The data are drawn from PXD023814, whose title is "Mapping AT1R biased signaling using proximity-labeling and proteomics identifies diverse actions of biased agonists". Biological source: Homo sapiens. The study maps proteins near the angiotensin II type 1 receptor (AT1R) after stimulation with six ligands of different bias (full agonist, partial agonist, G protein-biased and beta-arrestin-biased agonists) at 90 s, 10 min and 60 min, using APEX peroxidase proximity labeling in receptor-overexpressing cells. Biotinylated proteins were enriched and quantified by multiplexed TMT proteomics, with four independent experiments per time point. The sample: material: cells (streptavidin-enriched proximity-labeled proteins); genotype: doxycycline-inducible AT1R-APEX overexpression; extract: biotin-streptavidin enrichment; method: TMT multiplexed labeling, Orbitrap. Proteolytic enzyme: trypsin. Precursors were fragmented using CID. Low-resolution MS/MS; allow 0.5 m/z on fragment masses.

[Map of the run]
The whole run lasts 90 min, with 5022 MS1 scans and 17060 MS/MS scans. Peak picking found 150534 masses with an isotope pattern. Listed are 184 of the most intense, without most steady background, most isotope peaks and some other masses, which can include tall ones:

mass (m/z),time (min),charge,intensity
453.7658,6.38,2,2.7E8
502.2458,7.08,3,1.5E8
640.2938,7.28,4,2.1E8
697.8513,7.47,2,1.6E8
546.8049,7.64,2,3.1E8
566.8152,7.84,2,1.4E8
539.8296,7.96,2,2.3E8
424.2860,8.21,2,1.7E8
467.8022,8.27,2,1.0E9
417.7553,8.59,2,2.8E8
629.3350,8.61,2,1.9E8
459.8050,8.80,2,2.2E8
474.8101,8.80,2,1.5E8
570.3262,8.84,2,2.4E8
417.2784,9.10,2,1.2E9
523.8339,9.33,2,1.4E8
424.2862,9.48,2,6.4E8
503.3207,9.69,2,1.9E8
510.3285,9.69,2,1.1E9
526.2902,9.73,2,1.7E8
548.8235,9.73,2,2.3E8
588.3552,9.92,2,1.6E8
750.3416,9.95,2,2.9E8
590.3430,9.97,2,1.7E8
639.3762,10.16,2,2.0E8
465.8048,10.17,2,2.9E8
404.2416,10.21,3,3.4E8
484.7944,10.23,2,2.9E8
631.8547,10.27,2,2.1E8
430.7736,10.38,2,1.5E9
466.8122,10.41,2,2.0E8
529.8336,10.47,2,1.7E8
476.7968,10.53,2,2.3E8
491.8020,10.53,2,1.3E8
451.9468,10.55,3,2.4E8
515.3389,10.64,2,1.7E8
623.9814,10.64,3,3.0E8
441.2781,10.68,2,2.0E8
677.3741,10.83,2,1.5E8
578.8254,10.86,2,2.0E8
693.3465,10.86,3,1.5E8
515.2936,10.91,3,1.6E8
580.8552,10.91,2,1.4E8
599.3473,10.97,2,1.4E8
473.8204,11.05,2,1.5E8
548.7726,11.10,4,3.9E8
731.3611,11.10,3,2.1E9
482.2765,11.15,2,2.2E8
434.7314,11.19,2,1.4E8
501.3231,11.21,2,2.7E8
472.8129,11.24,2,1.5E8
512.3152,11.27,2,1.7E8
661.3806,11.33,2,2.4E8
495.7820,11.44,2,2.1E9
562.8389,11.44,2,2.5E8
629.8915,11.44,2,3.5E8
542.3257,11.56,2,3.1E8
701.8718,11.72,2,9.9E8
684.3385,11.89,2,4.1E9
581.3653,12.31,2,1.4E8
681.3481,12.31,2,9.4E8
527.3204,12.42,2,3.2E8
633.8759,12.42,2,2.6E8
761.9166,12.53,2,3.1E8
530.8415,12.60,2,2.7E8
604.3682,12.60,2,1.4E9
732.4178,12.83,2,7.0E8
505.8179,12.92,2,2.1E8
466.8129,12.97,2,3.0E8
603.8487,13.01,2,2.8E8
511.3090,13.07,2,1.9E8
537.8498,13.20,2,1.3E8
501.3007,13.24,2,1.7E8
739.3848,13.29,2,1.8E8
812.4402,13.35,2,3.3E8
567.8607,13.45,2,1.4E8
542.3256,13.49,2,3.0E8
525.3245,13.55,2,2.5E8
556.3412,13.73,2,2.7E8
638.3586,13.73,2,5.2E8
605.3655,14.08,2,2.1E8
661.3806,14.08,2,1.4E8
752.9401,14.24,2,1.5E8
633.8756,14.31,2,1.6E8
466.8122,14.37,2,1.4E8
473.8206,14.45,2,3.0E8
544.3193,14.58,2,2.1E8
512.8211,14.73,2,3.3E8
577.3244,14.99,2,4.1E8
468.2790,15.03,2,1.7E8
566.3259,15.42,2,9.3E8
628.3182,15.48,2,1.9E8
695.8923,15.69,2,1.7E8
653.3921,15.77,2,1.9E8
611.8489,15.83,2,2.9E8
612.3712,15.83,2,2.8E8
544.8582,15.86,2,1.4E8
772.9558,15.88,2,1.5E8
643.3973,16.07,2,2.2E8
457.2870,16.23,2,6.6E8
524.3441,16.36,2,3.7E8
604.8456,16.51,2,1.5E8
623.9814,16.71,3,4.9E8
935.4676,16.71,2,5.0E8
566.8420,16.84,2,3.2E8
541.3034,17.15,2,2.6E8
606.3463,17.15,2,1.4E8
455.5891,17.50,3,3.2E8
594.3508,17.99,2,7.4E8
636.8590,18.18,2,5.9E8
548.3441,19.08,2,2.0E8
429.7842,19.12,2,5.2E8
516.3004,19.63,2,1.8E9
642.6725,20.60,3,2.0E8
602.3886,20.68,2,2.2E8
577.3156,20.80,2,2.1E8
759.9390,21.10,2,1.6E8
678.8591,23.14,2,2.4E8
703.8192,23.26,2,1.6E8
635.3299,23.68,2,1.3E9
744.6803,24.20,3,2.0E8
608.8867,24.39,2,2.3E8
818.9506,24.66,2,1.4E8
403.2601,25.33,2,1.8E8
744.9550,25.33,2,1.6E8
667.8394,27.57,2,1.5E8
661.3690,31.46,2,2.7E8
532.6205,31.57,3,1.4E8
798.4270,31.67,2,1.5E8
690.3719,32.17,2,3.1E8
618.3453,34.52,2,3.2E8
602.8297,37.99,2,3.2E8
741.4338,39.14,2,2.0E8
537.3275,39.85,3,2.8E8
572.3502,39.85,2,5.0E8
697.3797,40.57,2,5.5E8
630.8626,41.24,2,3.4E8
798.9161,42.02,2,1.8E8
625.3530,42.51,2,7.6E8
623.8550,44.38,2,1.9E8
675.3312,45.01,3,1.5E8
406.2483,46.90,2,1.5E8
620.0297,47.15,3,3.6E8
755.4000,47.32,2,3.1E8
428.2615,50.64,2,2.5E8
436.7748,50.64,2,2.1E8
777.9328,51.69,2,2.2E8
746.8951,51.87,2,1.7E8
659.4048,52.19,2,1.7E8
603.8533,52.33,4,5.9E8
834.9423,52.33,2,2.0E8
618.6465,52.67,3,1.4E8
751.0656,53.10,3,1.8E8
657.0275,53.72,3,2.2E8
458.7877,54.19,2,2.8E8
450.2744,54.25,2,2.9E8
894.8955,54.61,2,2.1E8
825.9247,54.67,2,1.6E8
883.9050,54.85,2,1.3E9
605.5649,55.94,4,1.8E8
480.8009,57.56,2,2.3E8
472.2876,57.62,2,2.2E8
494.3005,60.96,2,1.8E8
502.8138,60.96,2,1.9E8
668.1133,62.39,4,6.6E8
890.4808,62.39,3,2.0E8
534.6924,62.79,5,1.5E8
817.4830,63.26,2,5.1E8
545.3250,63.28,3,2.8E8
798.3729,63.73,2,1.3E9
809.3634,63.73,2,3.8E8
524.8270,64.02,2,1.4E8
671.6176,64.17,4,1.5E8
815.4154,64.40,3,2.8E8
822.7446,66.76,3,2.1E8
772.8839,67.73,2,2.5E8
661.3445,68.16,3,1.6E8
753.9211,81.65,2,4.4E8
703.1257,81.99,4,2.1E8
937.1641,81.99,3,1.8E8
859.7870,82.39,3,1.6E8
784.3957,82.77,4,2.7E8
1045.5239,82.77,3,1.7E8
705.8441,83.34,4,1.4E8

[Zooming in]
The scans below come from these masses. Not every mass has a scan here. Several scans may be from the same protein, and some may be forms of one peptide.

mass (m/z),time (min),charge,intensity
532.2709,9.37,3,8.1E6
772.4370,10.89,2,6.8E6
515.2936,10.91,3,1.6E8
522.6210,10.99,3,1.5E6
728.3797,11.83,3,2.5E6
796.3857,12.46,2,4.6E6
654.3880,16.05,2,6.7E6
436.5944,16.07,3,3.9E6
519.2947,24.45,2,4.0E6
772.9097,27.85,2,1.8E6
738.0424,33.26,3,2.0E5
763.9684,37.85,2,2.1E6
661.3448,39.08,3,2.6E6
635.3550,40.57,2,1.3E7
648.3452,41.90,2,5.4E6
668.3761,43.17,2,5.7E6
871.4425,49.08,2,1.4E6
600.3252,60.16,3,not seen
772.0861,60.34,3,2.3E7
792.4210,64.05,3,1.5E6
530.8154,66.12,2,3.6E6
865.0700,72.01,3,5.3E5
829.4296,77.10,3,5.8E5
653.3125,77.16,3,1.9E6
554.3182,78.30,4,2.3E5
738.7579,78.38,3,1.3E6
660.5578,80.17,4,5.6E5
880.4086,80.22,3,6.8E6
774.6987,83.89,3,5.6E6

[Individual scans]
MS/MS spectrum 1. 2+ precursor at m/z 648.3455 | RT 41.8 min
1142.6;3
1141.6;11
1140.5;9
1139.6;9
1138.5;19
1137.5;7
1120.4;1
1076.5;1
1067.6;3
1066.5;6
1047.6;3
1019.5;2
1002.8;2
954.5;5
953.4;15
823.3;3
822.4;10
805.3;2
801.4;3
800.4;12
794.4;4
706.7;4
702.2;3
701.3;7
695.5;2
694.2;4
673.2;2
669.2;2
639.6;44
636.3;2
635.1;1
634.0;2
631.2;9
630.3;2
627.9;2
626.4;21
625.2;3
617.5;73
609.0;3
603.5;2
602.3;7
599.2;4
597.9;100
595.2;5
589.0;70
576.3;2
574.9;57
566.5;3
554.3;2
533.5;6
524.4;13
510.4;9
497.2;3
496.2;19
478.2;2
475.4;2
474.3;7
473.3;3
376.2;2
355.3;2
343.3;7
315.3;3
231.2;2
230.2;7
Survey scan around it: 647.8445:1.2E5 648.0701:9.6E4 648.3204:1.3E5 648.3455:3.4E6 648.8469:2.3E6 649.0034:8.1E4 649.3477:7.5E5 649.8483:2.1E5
Labelled peaks: 639.6 = precursor-H2O^2, 496.2 = y4, 953.4 = y8, 800.4 = b5, 822.4 = y7, 474.3 = b2, 343.3 = b1, 701.3 = b4, 602.3 = b3, 954.5 = y8 isotope, 595.2 = y5, 694.2 = y6, 823.3 = y7 isotope, 315.3 = a1, 702.2 = b4 isotope, 801.4 = b5 isotope, 497.2 = y4 isotope, 603.5 = b3 isotope, 478.2 = y4-H2O, 475.4 = b2 isotope
Sequences that fit:
1. [TMT6plex]-LMQVVPQET plus a sodium ion in place of a proton (+21.982 Da), site not determined [0.90]

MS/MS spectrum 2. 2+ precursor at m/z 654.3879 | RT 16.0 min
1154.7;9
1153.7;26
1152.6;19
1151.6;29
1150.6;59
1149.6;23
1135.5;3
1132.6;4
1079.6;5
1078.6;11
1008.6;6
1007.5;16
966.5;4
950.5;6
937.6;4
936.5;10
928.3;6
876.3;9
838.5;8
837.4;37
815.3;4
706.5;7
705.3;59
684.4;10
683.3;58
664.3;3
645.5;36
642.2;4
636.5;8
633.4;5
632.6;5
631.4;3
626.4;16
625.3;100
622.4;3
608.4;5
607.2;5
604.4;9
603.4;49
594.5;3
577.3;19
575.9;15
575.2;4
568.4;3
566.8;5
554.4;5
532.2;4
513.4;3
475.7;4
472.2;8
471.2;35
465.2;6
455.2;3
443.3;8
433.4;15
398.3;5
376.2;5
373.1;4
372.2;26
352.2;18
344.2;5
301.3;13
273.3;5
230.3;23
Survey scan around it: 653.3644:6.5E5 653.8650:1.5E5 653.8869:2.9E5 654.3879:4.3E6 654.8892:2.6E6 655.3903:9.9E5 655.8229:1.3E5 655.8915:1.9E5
Labelled peaks: 705.3 = b5, 603.4 = y4, 837.4 = y6, 645.5 = precursor-H2O^2, 471.2 = b3, 372.2 = b2, 1007.5 = y8, 433.4 = y2, 301.3 = b1, 936.5 = y7, 604.4 = y4 isotope, 472.2 = b3 isotope, 838.5 = y6 isotope, 443.3 = a3, 706.5 = b5 isotope, 1008.6 = y8 isotope, 376.2 = y1, 344.2 = a2, 273.3 = a1, 373.1 = b2 isotope, 937.6 = y7 isotope, 532.2 = y3, 568.4 = b4
Sequences that fit:
1. [TMT6plex]-AAVPDAVGK[TMT6plex] plus a sodium ion in place of a proton (+21.982 Da), site not determined [0.90]

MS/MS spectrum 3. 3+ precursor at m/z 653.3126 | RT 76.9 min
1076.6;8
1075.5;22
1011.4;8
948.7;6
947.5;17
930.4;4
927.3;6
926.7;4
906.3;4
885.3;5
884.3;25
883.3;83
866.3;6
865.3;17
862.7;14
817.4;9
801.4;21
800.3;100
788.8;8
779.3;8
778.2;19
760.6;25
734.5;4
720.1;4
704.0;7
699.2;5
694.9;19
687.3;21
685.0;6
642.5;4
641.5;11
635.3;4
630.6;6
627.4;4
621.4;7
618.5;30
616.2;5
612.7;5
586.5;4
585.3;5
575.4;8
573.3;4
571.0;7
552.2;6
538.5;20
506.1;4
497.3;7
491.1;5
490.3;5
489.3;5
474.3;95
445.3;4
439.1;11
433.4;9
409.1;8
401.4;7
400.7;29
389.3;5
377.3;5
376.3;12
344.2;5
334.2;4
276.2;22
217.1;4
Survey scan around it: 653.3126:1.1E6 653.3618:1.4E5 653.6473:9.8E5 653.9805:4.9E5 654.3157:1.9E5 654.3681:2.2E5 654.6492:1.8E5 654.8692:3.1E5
Labelled peaks: 800.3 = b5, 474.3 = b6^2, 883.3 = y8, 400.7 = b5^2, 884.3 = y8 isotope, 760.6 = b11^2, 1075.5 = b7, 801.4 = b5 isotope, 687.3 = b4, 538.5 = b7^2, 694.9 = b10-H2O^2, 947.5 = b6, 865.3 = y8-H2O, 862.7 = b13^2, 439.1 = y4, 1076.6 = b7 isotope, 788.8 = b12^2, 1011.4 = y9, 704.0 = b10^2, 552.2 = y5, 866.3 = y8-H2O isotope, 616.2 = b3, 699.2 = y6, 217.1 = y2-H2O
Sequences that fit:
1. [TMT6plex]-C[Carbamidomethyl]PEALFQPSFLGM[Oxidation]ES [0.99]

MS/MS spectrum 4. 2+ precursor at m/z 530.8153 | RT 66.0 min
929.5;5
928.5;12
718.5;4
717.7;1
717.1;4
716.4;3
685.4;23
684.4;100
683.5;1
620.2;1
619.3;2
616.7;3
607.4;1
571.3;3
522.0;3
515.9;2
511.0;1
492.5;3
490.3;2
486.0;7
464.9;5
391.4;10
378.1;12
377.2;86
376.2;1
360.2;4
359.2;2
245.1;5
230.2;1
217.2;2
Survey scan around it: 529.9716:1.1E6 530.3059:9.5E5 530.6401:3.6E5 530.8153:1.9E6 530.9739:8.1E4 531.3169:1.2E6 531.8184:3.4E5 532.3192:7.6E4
Labelled peaks: 684.4 = b4, 377.2 = y3, 685.4 = b4 isotope, 378.1 = y3 isotope, 928.5 = b6, 929.5 = b6 isotope, 718.5 = y6, 360.2 = y3-NH3, 522.0 = precursor-H2O^2, 571.3 = b3, 490.3 = y4, 359.2 = y3-H2O
Sequences that fit:
1. [TMT6plex]-IVEIPFN [0.99]

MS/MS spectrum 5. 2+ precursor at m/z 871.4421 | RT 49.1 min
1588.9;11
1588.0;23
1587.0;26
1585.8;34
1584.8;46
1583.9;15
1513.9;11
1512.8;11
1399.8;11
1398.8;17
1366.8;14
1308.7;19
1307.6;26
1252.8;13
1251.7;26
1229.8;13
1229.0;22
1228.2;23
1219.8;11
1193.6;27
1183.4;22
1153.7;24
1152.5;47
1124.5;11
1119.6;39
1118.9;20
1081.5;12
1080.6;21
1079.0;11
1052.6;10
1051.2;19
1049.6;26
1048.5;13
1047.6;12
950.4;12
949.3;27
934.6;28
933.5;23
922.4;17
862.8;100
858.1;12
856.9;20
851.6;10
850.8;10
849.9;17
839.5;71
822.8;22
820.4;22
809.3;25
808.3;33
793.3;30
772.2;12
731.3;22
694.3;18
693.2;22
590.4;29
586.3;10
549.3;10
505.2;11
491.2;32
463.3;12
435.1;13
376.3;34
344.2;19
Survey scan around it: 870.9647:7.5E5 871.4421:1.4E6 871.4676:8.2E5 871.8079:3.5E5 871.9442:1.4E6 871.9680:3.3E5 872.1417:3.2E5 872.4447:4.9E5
Labelled peaks: 862.8 = precursor-H2O^2, 1152.5 = y9, 491.2 = b2, 793.3 = y6, 590.4 = b3, 1193.6 = b8, 949.3 = b6, 1251.7 = y10, 1307.6 = b9, 1153.7 = y9 isotope, 820.4 = b5, 1080.6 = b7, 1308.7 = b9 isotope, 344.2 = b1, 922.4 = y7, 1398.8 = y11, 1252.8 = y10 isotope, 435.1 = y3, 1081.5 = b7 isotope, 950.4 = b6 isotope, 463.3 = a2, 1399.8 = y11 isotope, 549.3 = y4
Sequences that fit:
1. [TMT6plex]-NFVTEEMINPYR [0.99]

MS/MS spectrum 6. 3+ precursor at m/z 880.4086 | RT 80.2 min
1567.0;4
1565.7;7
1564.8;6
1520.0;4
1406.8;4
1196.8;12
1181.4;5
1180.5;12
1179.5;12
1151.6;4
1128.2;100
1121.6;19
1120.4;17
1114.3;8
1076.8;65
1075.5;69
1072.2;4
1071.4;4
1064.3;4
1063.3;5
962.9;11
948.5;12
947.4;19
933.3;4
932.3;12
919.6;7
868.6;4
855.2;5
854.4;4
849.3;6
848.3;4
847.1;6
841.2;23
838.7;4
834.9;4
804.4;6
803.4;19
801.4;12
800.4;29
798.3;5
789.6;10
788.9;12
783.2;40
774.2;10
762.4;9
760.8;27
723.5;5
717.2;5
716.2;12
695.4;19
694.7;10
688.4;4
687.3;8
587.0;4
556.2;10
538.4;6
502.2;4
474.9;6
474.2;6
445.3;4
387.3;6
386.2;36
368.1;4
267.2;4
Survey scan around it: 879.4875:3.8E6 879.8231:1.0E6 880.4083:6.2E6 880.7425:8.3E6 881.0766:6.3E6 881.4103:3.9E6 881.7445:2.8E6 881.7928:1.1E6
Relative to scan 3, this peptide measures about 681.29 Da heavier. Recurring here: that scan's b4, b5, b6, b7, b11^2 and b12^2. Shifted by that mass: scan 3's y4 to 1120.4 (y10 here).
Labelled peaks: 1075.5 = b7, 1076.8 = y19^2, 783.2 = y14^2, 386.2 = y3, 800.4 = b5, 760.8 = b11^2, 803.4 = y7, 947.4 = b6, 1120.4 = y10, 788.9 = b12^2, 801.4 = b5 isotope, 716.2 = y6, 948.5 = b6 isotope, 932.3 = y8, 962.9 = b15^2, 556.2 = y5, 687.3 = b4, 847.1 = y15^2, 804.4 = y7 isotope, 387.3 = y3 isotope, 1063.3 = y9, 717.2 = y6 isotope, 688.4 = b4 isotope, 933.3 = y8 isotope, 368.1 = y3-H2O, 1064.3 = y9 isotope, 854.4 = b13^2, 1406.8 = b10
Sequences that fit:
1. [TMT6plex]-C[Carbamidomethyl]PEALFQPSFLGMESC[Carbamidomethyl]GIHET [0.99]

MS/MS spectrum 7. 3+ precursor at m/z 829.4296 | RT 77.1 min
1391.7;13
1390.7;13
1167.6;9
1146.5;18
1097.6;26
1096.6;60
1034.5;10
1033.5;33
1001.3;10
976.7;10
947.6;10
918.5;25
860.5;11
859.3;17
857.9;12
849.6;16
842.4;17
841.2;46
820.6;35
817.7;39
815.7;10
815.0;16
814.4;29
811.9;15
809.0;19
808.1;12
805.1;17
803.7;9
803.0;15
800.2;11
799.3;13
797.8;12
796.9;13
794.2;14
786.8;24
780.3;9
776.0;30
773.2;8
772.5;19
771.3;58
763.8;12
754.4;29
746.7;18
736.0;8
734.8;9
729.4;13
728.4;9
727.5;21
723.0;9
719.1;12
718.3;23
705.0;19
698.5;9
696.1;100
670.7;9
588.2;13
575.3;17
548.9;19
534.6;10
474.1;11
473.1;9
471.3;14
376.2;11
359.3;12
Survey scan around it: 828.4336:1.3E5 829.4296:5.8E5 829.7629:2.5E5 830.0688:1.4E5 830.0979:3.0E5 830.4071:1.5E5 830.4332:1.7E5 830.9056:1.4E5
Labelled peaks: 696.1 = y12^2, 1096.6 = b9, 771.3 = y7, 1033.5 = y9, 776.0 = b13-H2O^2, 754.4 = b5, 1097.6 = b9 isotope, 918.5 = y8, 727.5 = b12^2, 772.5 = y7 isotope, 746.7 = y13^2, 575.3 = y5, 849.6 = b14-H2O^2, 471.3 = b2, 1391.7 = y12 isotope, 1390.7 = y12, 359.3 = y3, 474.1 = y4, 1034.5 = y9 isotope, 947.6 = b16-H2O^2
Sequences that fit:
1. [TMT6plex]-QLPADSPGTPFLDFPVTDSPR [0.99]

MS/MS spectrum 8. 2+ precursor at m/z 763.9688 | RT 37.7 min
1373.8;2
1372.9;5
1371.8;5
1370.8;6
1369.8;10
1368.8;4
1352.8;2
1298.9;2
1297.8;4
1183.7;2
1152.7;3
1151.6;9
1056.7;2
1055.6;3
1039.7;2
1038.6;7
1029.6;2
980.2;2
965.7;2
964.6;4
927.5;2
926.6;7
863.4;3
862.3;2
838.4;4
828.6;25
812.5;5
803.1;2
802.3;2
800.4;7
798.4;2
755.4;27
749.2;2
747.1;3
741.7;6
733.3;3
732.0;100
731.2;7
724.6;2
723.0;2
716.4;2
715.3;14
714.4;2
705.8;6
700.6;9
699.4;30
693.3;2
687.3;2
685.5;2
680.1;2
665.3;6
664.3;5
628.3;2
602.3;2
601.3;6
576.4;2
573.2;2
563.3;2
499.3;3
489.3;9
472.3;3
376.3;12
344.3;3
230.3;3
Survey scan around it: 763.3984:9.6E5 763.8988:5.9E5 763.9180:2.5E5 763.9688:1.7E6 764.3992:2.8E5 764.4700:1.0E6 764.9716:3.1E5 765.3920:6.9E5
Labelled peaks: 699.4 = y4, 828.6 = b5, 715.3 = b4, 376.3 = y1, 489.3 = y2, 700.6 = y4 isotope, 1151.6 = b8, 926.6 = y6, 800.4 = a5, 601.3 = b3, 812.5 = y5, 1152.7 = b8 isotope, 344.3 = b1, 1055.6 = y7, 716.4 = b4 isotope, 927.5 = y6 isotope, 1056.7 = y7 isotope
Sequences that fit:
1. [TMT6plex]-NQENLPILK[TMT6plex] [0.99]

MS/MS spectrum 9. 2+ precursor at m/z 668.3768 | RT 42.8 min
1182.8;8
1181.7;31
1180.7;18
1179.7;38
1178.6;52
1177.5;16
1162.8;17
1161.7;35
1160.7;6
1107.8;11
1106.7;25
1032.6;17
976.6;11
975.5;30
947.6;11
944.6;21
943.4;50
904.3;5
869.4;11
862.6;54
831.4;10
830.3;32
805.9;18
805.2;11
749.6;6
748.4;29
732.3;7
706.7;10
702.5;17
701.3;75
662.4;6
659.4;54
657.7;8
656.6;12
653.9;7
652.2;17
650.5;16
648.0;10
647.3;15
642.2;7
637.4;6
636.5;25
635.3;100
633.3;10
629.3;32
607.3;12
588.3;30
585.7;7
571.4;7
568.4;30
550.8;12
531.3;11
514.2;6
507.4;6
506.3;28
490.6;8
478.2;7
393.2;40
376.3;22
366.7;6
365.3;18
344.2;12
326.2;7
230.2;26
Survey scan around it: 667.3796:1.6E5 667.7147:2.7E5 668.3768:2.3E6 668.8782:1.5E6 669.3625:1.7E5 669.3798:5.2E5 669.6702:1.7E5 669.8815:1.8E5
Labelled peaks: 635.3 = b3, 701.3 = y7, 862.6 = b6, 659.4 = precursor-H2O^2, 943.4 = y9, 393.2 = b1, 1161.7 = b9, 830.3 = y8, 588.3 = y6, 975.5 = b7, 748.4 = b4, 506.3 = b2, 636.5 = b3 isotope, 944.6 = y9 isotope, 365.3 = a1, 702.5 = y7 isotope, 1032.6 = b8, 1162.8 = b9 isotope, 344.2 = y3-NH3, 607.3 = a3, 947.6 = a7, 976.6 = b7 isotope, 531.3 = y5, 831.4 = y8 isotope, 571.4 = y6-NH3, 478.2 = a2, 514.2 = y5-NH3, 507.4 = b2 isotope, 749.6 = b4 isotope
Sequences that fit:
1. [TMT6plex]-YLELGGLGER [0.99]

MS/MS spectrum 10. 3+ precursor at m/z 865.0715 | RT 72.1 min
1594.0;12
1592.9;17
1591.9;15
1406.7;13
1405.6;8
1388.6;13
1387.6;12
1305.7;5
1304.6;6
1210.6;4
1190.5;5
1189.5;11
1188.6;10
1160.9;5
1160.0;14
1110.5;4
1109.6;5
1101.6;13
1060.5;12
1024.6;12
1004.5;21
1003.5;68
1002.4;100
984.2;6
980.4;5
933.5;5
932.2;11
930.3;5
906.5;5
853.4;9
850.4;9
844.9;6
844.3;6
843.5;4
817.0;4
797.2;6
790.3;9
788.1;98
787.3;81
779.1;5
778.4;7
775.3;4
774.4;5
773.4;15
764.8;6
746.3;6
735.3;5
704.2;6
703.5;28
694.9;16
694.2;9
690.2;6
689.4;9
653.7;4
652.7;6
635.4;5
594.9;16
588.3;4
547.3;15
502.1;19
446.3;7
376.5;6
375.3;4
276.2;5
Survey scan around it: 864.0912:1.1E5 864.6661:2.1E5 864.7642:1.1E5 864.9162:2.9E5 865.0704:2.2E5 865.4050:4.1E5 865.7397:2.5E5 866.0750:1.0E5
Labelled peaks: 1002.4 = y9, 787.3 = b11-H2O^2, 1003.5 = y9 isotope, 703.5 = b10^2, 502.1 = y9^2, 594.9 = y10^2, 547.3 = y5, 773.4 = y7-NH3, 1060.5 = b7, 1387.6 = b10-H2O, 1188.6 = y10, 790.3 = y7, 689.4 = b4, 1405.6 = b10, 446.3 = y4, 1304.6 = b9, 844.9 = b12^2, 746.3 = b5, 774.4 = y7-NH3 isotope, 1305.7 = b9 isotope, 276.2 = y2, 375.3 = y3
Sequences that fit:
1. [TMT6plex]-IC[Carbamidomethyl]EGGWQDETWPDGWTAVTR [0.99]

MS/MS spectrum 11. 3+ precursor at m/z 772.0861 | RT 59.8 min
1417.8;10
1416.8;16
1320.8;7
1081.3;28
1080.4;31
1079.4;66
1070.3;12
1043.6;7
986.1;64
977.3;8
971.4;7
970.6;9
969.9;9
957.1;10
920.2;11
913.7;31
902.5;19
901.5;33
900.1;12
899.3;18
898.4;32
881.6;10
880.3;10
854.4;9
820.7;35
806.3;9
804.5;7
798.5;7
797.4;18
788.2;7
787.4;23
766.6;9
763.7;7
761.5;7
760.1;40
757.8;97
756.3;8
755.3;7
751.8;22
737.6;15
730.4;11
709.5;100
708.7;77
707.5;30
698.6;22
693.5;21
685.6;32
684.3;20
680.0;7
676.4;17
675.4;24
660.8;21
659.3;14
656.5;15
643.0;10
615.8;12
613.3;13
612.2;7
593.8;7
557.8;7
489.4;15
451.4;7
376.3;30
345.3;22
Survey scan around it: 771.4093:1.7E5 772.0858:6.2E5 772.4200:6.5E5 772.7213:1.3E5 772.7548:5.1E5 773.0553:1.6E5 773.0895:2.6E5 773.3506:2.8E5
Labelled peaks: no ion series assigned
Sequences that fit: not identified

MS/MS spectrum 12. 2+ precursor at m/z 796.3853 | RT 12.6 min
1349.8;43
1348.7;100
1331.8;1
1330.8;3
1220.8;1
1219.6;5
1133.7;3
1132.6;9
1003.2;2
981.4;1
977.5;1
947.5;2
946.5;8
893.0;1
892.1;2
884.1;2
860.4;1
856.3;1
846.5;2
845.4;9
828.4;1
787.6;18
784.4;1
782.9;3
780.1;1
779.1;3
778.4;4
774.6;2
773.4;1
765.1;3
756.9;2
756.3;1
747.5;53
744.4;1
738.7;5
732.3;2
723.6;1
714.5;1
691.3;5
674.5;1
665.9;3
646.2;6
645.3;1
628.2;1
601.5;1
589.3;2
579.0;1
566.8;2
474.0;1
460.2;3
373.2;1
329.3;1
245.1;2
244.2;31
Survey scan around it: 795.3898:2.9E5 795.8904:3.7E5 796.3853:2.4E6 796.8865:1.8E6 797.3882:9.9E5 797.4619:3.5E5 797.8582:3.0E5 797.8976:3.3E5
Labelled peaks: 1348.7 = b11, 747.5 = y7, 1349.8 = b11 isotope, 244.2 = y2, 787.6 = precursor-H2O^2, 1132.6 = b9, 845.4 = b6, 946.5 = b7, 646.2 = y6, 1219.6 = b10, 460.2 = y4, 1133.7 = b9 isotope, 1330.8 = b11-H2O, 846.5 = b6 isotope, 589.3 = y5, 1220.8 = b10 isotope, 373.2 = y3, 1331.8 = b11-H2O isotope
Sequences that fit:
1. [TMT6plex]-VDNSSLTGESEPQ [0.99]

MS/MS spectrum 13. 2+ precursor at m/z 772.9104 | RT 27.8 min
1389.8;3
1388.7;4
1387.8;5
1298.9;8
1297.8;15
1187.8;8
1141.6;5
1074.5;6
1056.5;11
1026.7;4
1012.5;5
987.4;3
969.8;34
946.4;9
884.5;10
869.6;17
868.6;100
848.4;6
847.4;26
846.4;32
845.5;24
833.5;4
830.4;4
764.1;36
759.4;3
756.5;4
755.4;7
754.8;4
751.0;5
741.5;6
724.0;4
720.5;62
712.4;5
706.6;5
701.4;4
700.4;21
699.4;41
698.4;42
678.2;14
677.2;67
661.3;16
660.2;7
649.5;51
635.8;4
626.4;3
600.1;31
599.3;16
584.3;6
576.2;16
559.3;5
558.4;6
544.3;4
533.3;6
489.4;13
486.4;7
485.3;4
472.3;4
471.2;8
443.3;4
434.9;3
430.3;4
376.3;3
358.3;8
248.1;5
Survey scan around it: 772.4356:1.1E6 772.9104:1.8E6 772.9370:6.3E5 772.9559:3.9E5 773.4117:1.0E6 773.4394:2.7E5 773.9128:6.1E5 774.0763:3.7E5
Labelled peaks: 868.6 = b7, 677.2 = y7, 698.4 = b5, 764.1 = precursor-H2O^2, 847.4 = y9, 869.6 = b7 isotope, 599.3 = b4, 576.2 = y6, 1297.8 = b12, 678.2 = y7 isotope, 946.4 = y10, 358.3 = b1, 1298.9 = b12 isotope, 660.2 = y7-NH3, 486.4 = b3, 848.4 = y9 isotope, 741.5 = a6, 1141.6 = b10, 248.1 = y2, 830.4 = y9-NH3, 759.4 = y8-NH3
Sequences that fit:
1. [TMT6plex]-QGAIVAVTGDGVND [0.99]

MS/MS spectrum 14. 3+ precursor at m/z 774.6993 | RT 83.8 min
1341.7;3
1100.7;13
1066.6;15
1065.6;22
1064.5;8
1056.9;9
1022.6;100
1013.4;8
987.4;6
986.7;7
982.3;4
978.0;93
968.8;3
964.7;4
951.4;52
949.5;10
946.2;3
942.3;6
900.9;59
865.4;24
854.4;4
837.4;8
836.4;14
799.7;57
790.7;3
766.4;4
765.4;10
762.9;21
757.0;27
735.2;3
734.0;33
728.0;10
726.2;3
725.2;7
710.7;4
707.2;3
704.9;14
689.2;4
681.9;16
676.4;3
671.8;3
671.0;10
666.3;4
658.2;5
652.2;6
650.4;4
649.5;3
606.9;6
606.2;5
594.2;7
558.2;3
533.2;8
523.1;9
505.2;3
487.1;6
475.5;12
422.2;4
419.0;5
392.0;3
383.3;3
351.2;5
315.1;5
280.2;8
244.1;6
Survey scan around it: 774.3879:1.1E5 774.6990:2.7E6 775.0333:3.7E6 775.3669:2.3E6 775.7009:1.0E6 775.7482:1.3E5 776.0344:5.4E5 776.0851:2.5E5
Labelled peaks: 799.7 = b11^2, 951.4 = b14^2, 865.4 = b12^2, 1065.6 = b17^2, 836.4 = b5, 949.5 = b6, 765.4 = b4, 671.0 = b9^2, 523.1 = y6, 1056.9 = b17-H2O^2 or b17-NH3^2, 837.4 = b5 isotope, 1013.4 = b16-H2O^2 or b16-NH3^2, 1064.5 = b7, 280.2 = y3, 986.7 = b15^2, 594.2 = y7, 725.2 = y8, 351.2 = y4, 666.3 = b3, 422.2 = y5, 982.3 = y10, 854.4 = y9, 766.4 = b4 isotope, 726.2 = y8 isotope, 707.2 = y8-H2O, 505.2 = y6-H2O
Sequences that fit:
1. [TMT6plex]-LC[Carbamidomethyl]YVALDFEQEMATAASSS [0.90]

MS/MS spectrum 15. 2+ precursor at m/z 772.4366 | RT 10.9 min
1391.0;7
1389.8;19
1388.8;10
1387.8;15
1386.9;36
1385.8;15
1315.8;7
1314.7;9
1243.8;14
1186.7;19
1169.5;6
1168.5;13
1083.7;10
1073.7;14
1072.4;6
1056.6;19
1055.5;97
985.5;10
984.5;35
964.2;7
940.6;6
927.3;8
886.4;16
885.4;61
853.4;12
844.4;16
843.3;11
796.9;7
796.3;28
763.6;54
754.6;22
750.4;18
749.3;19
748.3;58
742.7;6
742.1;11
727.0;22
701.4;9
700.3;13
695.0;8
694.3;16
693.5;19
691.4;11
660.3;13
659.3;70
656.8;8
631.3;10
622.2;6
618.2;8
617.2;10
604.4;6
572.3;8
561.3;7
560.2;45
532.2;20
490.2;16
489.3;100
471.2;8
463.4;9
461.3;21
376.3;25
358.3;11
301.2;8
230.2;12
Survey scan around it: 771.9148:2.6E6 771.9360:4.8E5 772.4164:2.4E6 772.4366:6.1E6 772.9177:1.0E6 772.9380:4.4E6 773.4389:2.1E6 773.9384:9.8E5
Labelled peaks: 489.3 = y2, 1055.5 = b8, 659.3 = b4, 885.4 = y6, 748.3 = y5, 763.6 = precursor-H2O^2, 560.2 = b3, 984.5 = y7, 796.3 = b5, 376.3 = y1, 461.3 = b2, 532.2 = a3, 749.3 = y5 isotope, 1056.6 = b8 isotope, 886.4 = y6 isotope, 490.2 = y2 isotope, 1243.8 = y9, 1168.5 = b9, 660.3 = b4 isotope, 853.4 = b6, 691.4 = y4, 358.3 = y1-H2O, 985.5 = y7 isotope, 631.3 = a4, 1083.7 = y8, 471.2 = y2-H2O, 301.2 = b1, 561.3 = b3 isotope, 604.4 = y3, 622.2 = y9^2, 940.6 = b7, 1169.5 = b9 isotope
Sequences that fit:
1. [TMT6plex]-AC[Carbamidomethyl]VVHGSDLK[TMT6plex] [0.99]

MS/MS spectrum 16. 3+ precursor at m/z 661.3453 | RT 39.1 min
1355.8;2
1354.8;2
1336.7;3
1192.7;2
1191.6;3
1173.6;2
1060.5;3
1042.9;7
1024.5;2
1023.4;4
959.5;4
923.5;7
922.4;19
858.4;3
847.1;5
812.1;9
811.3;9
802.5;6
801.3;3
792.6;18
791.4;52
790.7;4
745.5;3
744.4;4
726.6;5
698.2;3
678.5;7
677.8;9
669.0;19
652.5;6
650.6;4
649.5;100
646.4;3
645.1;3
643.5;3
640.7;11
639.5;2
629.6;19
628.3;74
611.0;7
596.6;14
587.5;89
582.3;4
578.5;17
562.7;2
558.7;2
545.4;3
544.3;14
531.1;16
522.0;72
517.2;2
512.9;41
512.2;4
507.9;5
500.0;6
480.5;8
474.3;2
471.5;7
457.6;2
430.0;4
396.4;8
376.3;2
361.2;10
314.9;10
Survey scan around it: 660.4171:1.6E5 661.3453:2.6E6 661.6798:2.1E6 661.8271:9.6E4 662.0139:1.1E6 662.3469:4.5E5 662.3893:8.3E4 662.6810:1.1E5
Labelled peaks: 587.5 = b10-H2O^2, 628.3 = y6, 522.0 = b9-H2O^2, 791.4 = y7, 922.4 = y8, 669.0 = b11-H2O^2, 792.6 = y7 isotope, 531.1 = b9^2, 544.3 = b3, 596.6 = b10^2, 361.2 = y3, 314.9 = y6^2, 677.8 = b11^2, 811.3 = b14^2 or y16-NH3^2, 396.4 = y7^2, 480.5 = b8^2, 923.5 = y8 isotope, 802.5 = b14-H2O^2, 847.1 = b15^2, 744.4 = b5, 1023.4 = y9, 582.3 = y11-H2O^2, 512.2 = y9^2, 959.5 = b8, 545.4 = b3 isotope, 1191.6 = b10, 858.4 = b7, 801.3 = b6, 1336.7 = b11-H2O, 1060.5 = b9, 1173.6 = b10-H2O, 1192.7 = b10 isotope, 1024.5 = y9 isotope, 562.7 = y10^2, 1354.8 = b11, 1355.8 = b11 isotope, 474.3 = y4
Sequences that fit:
1. [TMT6plex]-NTVLSGGTTMYPGIADR [0.99]

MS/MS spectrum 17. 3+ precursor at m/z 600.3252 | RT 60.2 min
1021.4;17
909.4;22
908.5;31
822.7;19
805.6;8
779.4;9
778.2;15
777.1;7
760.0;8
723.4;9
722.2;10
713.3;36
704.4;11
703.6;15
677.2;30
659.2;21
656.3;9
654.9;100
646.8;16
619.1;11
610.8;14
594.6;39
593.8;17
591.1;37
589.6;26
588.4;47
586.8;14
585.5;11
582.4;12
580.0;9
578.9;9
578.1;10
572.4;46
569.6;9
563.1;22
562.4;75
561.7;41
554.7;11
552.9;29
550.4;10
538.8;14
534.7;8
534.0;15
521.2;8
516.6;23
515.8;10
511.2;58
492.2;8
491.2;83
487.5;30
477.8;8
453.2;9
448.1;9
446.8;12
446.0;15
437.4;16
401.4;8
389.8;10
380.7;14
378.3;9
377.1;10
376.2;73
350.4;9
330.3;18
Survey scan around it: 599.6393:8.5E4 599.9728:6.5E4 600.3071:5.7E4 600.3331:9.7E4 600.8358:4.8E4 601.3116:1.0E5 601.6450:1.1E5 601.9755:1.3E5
Labelled peaks: 654.9 = b9^2, 491.2 = y2, 562.4 = y3, 376.2 = y1, 511.2 = b6^2, 561.7 = b7^2, 594.6 = precursor-H2O^3, 908.5 = b5, 677.2 = y4 or y9^2, 909.4 = b5 isotope, 1021.4 = b6, 778.2 = y5, 722.2 = b4, 377.1 = y1 isotope, 389.8 = y5^2, 779.4 = y5 isotope, 492.2 = y2 isotope
Sequences that fit:
1. [TMT6plex]-ESLYWLTDADK[TMT6plex] [0.99]

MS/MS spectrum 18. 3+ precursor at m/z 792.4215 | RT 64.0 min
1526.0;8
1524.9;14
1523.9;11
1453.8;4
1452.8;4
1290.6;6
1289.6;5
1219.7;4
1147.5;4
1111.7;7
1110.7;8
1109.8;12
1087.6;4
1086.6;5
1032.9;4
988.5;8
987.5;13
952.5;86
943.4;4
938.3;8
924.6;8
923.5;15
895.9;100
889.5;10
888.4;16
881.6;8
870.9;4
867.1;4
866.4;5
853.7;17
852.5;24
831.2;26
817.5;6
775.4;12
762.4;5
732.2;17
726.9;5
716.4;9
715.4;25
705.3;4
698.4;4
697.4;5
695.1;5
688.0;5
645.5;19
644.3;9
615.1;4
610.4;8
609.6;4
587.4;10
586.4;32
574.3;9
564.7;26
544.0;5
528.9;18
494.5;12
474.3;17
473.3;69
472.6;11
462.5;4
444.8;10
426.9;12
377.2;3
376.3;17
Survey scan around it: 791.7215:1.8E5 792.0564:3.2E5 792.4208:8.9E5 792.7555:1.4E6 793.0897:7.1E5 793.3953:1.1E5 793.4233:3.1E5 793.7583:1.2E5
Labelled peaks: 895.9 = b14^2, 952.5 = y15^2, 473.3 = y2, 586.4 = y3, 831.2 = b13^2, 715.4 = y4, 852.5 = y5, 645.5 = b10^2, 474.3 = y2 isotope, 376.3 = y1, 888.4 = b6, 923.5 = y6, 987.5 = b7, 426.9 = y5^2, 775.4 = b5, 1523.9 = b12, 587.4 = y3 isotope, 444.8 = b6^2, 889.5 = b6 isotope, 716.4 = y4 isotope, 644.3 = b4, 574.3 = b8^2, 924.6 = y6 isotope, 988.5 = b7 isotope, 1086.6 = y7, 697.4 = y4-H2O, 1289.6 = b10, 544.0 = y7^2, 762.4 = b12^2, 695.1 = y10^2, 726.9 = b11^2, 866.4 = y13^2, 1453.8 = b11 isotope, 1452.8 = b11, 462.5 = y6^2, 1087.6 = y7 isotope, 1147.5 = b8, 615.1 = y9^2, 377.2 = y1 isotope
Sequences that fit:
1. [TMT6plex]-IEGDMIVC[Carbamidomethyl]AAYAHELPK[TMT6plex] [0.99]

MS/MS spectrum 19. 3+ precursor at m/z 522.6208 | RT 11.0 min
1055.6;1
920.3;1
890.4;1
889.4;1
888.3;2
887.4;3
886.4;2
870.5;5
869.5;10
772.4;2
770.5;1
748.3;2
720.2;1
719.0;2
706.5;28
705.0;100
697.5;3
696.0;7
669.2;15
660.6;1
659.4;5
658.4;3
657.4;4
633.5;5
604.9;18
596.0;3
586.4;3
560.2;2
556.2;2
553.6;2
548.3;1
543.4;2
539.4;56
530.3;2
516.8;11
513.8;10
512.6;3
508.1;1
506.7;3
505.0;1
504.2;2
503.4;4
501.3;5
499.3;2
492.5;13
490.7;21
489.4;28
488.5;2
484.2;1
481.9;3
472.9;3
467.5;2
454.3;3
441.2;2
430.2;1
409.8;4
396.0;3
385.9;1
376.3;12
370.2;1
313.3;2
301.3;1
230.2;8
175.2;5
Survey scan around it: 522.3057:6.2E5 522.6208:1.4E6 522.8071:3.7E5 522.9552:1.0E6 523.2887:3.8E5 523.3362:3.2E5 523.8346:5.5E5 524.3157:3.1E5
Compared with scan 15, the neutral mass is about 21.98 Da heavier. The peaks in common include scan 15's b3, b4, y1 and y2. Moved by the same mass, divided by the ion's charge: that scan's y9^2 to 633.5.
Labelled peaks: 539.4 = b8^2, 489.4 = y2, 376.3 = y1, 516.8 = precursor-H2O^3, 659.4 = b4, 633.5 = y9^2, 454.3 = y6^2, 596.0 = b9^2, 553.6 = y8^2, 560.2 = b3, 660.6 = b4 isotope
Sequences that fit:
1. [TMT6plex]-AC[Carbamidomethyl]VVHGSDLK[TMT6plex] plus a sodium ion in place of a proton (+21.982 Da), site not determined [0.90]

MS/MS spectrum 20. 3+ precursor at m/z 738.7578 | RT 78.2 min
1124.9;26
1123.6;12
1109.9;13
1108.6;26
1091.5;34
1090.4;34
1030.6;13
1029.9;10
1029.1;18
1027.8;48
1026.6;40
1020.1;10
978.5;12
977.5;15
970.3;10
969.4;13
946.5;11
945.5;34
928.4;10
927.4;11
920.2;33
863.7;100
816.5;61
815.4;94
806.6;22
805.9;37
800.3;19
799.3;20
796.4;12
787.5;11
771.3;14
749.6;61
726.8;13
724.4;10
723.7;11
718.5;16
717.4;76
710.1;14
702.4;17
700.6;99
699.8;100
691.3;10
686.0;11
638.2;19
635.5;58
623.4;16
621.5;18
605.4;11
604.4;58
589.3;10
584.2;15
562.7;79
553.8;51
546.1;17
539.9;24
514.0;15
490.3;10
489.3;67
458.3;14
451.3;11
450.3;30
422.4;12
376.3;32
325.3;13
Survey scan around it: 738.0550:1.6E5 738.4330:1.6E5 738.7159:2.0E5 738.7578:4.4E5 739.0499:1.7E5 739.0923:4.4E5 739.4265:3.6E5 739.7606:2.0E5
Labelled peaks: 863.7 = b13^2, 699.8 = b10^2, 815.4 = b5, 717.4 = y4, 489.3 = y2, 816.5 = y5, 749.6 = b11^2, 635.5 = b9^2, 604.4 = y3, 553.8 = b8^2, 805.9 = b12^2, 945.5 = y6, 920.2 = b14^2, 376.3 = y1, 1108.6 = y7, 702.4 = b4, 718.5 = y4 isotope, 623.4 = y8^2, 458.3 = b2, 605.4 = y3 isotope, 946.5 = y6 isotope, 787.5 = a5, 490.3 = y2 isotope
Sequences that fit:
1. [TMT6plex]-VEPFLPGHYEVLDLK[TMT6plex] [0.99]

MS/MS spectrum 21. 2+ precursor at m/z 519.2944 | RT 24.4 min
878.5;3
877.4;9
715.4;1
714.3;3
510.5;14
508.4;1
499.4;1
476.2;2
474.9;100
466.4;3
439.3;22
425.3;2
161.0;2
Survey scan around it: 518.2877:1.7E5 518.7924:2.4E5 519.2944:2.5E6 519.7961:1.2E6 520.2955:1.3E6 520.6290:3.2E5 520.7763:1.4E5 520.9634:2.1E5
Labelled peaks: 510.5 = precursor-H2O^2, 877.4 = b6, 714.3 = b5, 878.5 = b6 isotope, 161.0 = y2, 715.4 = b5 isotope
Sequences that fit:
1. [TMT6plex]-VGLTNYAA [0.90]

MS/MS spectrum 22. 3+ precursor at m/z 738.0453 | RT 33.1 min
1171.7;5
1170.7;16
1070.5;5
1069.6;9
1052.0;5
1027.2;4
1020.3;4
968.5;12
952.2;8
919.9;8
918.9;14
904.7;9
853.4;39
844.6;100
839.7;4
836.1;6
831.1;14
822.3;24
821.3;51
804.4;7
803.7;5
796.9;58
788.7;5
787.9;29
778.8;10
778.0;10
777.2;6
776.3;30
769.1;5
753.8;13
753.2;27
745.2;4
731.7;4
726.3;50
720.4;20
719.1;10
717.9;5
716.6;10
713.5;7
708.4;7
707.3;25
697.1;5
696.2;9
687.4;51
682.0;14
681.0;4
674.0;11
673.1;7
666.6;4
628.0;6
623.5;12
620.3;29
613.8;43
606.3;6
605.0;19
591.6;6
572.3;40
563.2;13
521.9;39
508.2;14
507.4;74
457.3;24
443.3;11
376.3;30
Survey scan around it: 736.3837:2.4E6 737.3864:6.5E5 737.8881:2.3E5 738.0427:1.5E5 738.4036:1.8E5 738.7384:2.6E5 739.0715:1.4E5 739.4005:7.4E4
Labelled peaks: 844.6 = b13-H2O^2, 507.4 = y2, 796.9 = b12^2, 821.3 = y5, 687.4 = b10-H2O^2, 613.8 = b9-H2O^2, 572.3 = b8^2, 853.4 = b13^2, 521.9 = b7^2, 776.3 = b5, 376.3 = y1, 620.3 = y3, 787.9 = b12-H2O^2, 753.2 = b11^2, 707.3 = y4, 457.3 = b6^2, 822.3 = y5 isotope, 1170.7 = y8, 508.2 = y2 isotope, 563.2 = b8-H2O^2, 968.5 = y6, 719.1 = y10^2, 1069.6 = y7, 696.2 = b10^2, 708.4 = y4 isotope, 777.2 = b5 isotope, 606.3 = b3, 1070.5 = y7 isotope, 1171.7 = y8 isotope
Sequences that fit:
1. [TMT6plex]-ESC[Carbamidomethyl]GIHETTFNSIMK[TMT6plex] [0.99]

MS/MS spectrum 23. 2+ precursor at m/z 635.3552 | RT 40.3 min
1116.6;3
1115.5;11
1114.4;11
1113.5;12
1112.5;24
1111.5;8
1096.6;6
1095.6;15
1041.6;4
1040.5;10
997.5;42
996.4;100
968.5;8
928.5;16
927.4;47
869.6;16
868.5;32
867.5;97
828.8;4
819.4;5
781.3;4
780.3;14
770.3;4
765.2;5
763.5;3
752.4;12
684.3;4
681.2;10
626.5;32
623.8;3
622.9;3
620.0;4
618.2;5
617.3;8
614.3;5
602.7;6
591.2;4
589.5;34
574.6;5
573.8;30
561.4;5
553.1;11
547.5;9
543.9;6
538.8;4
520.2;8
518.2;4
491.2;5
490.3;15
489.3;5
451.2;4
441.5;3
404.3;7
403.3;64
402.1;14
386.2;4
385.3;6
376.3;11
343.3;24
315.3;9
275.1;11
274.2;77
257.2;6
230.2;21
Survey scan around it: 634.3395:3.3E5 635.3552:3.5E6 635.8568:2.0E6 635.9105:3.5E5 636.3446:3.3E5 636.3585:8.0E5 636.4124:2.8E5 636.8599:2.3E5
Labelled peaks: 996.4 = b6, 867.5 = b5, 274.2 = y2, 403.3 = y3, 927.4 = y7, 997.5 = b6 isotope, 589.5 = b3, 626.5 = precursor-H2O^2, 868.5 = b5 isotope, 343.3 = b1, 928.5 = y7 isotope, 1095.6 = b7, 490.3 = b2, 780.3 = y6, 752.4 = b4, 681.2 = y5, 315.3 = a1, 968.5 = a6, 404.3 = y3 isotope, 257.2 = y2-NH3, 385.3 = y3-H2O, 1096.6 = b7 isotope, 491.2 = b2 isotope, 561.4 = a3, 781.3 = y6 isotope, 518.2 = y4
Sequences that fit:
1. [TMT6plex]-IFVYDEVR [0.99]

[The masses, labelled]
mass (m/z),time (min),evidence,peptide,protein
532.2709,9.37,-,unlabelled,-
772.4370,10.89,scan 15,[TMT6plex]-AC[Carbamidomethyl]VVHGSDLK[TMT6plex],ATP1A1 (or a close relative)
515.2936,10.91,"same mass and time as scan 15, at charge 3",[TMT6plex]-AC[Carbamidomethyl]VVHGSDLK[TMT6plex],ATP1A1 (or a close relative)
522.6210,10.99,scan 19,"[TMT6plex]-AC[Carbamidomethyl]VVHGSDLK[TMT6plex] and a sodium ion in place of a proton (+21.982 Da), position not fixed by the fragments",ATP1A1 (or a close relative)
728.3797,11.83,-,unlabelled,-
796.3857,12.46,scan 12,[TMT6plex]-VDNSSLTGESEPQ,ATP1A1 (or a close relative)
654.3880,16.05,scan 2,[TMT6plex]-AAVPDAVGK[TMT6plex] with a sodium ion in place of a proton (+21.982 Da); the site is not settled,ATP1A1 (or a close relative)
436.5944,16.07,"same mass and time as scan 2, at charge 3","[TMT6plex]-AAVPDAVGK[TMT6plex] plus a sodium ion in place of a proton (+21.982 Da), site not determined",ATP1A1 (or a close relative)
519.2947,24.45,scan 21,[TMT6plex]-VGLTNYAA,RPL5
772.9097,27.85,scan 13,[TMT6plex]-QGAIVAVTGDGVND,ATP1A1 (or a close relative)
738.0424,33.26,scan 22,[TMT6plex]-ESC[Carbamidomethyl]GIHETTFNSIMK[TMT6plex],ACTG1 (or a close relative)
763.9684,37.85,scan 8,[TMT6plex]-NQENLPILK[TMT6plex],ATP1A1
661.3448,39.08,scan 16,[TMT6plex]-NTVLSGGTTMYPGIADR,ACTG1 (or a close relative)
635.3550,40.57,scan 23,[TMT6plex]-IFVYDEVR,ATP1A1
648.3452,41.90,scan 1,[TMT6plex]-LMQVVPQET + a sodium ion in place of a proton (+21.982 Da) (site open),SLC7A5
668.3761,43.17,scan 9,[TMT6plex]-YLELGGLGER,ATP1A1 (or a close relative)
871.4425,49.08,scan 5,[TMT6plex]-NFVTEEMINPYR,SLC7A5
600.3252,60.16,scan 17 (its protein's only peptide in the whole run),[TMT6plex]-ESLYWLTDADK[TMT6plex],PIK3C2B (rests on one peptide)
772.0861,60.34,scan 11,unlabelled,-
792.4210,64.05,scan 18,[TMT6plex]-IEGDMIVC[Carbamidomethyl]AAYAHELPK[TMT6plex],RPL5
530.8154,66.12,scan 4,[TMT6plex]-IVEIPFN,ATP1A1
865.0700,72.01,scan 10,[TMT6plex]-IC[Carbamidomethyl]EGGWQDETWPDGWTAVTR,METAP1
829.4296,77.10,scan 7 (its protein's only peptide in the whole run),[TMT6plex]-QLPADSPGTPFLDFPVTDSPR,DOP1B (rests on one peptide)
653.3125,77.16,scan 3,[TMT6plex]-C[Carbamidomethyl]PEALFQPSFLGM[Oxidation]ES,ACTG1 (or a close relative)
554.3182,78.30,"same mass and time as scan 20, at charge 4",[TMT6plex]-VEPFLPGHYEVLDLK[TMT6plex],ASNS
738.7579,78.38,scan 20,[TMT6plex]-VEPFLPGHYEVLDLK[TMT6plex],ASNS
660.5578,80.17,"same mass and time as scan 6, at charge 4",[TMT6plex]-C[Carbamidomethyl]PEALFQPSFLGMESC[Carbamidomethyl]GIHET,ACTG1 (or a close relative)
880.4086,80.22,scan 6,[TMT6plex]-C[Carbamidomethyl]PEALFQPSFLGMESC[Carbamidomethyl]GIHET,ACTG1 (or a close relative)
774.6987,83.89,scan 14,[TMT6plex]-LC[Carbamidomethyl]YVALDFEQEMATAASSS,ACTG1 (or a close relative)

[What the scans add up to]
- Scans 1 and 5: 2 peptides of Large neutral amino acids transporter small subunit 1 (SLC7A5, Q01650). These scans cover residues 261-272 and 499-507 of its 507 residues.
- Scans 2, 4, 8, 9, 12, 13, 15, 19 and 23: 8 peptides of Sodium/potassium-transporting ATPase subunit alpha-1 (ATP1A1, P05023). These scans cover residues 213-225, 436-444, 477-483, 542-551, 597-605, 662-671, 708-721 and 998-1005 of its 1023 residues. 5 of the peptides could also come from a close relative.
- Scans 3, 6, 14, 16 and 22: 5 peptides of Actin, cytoplasmic 2 (ACTG1, P63261). These scans cover residues 216-234, 257-284 and 296-312 of its 375 residues. Each could also come from a close relative.
- Scans 18 and 21: 2 peptides of Large ribosomal subunit protein uL18 (RPL5, P46777). These scans cover residues 69-85 and 90-97 of its 297 residues.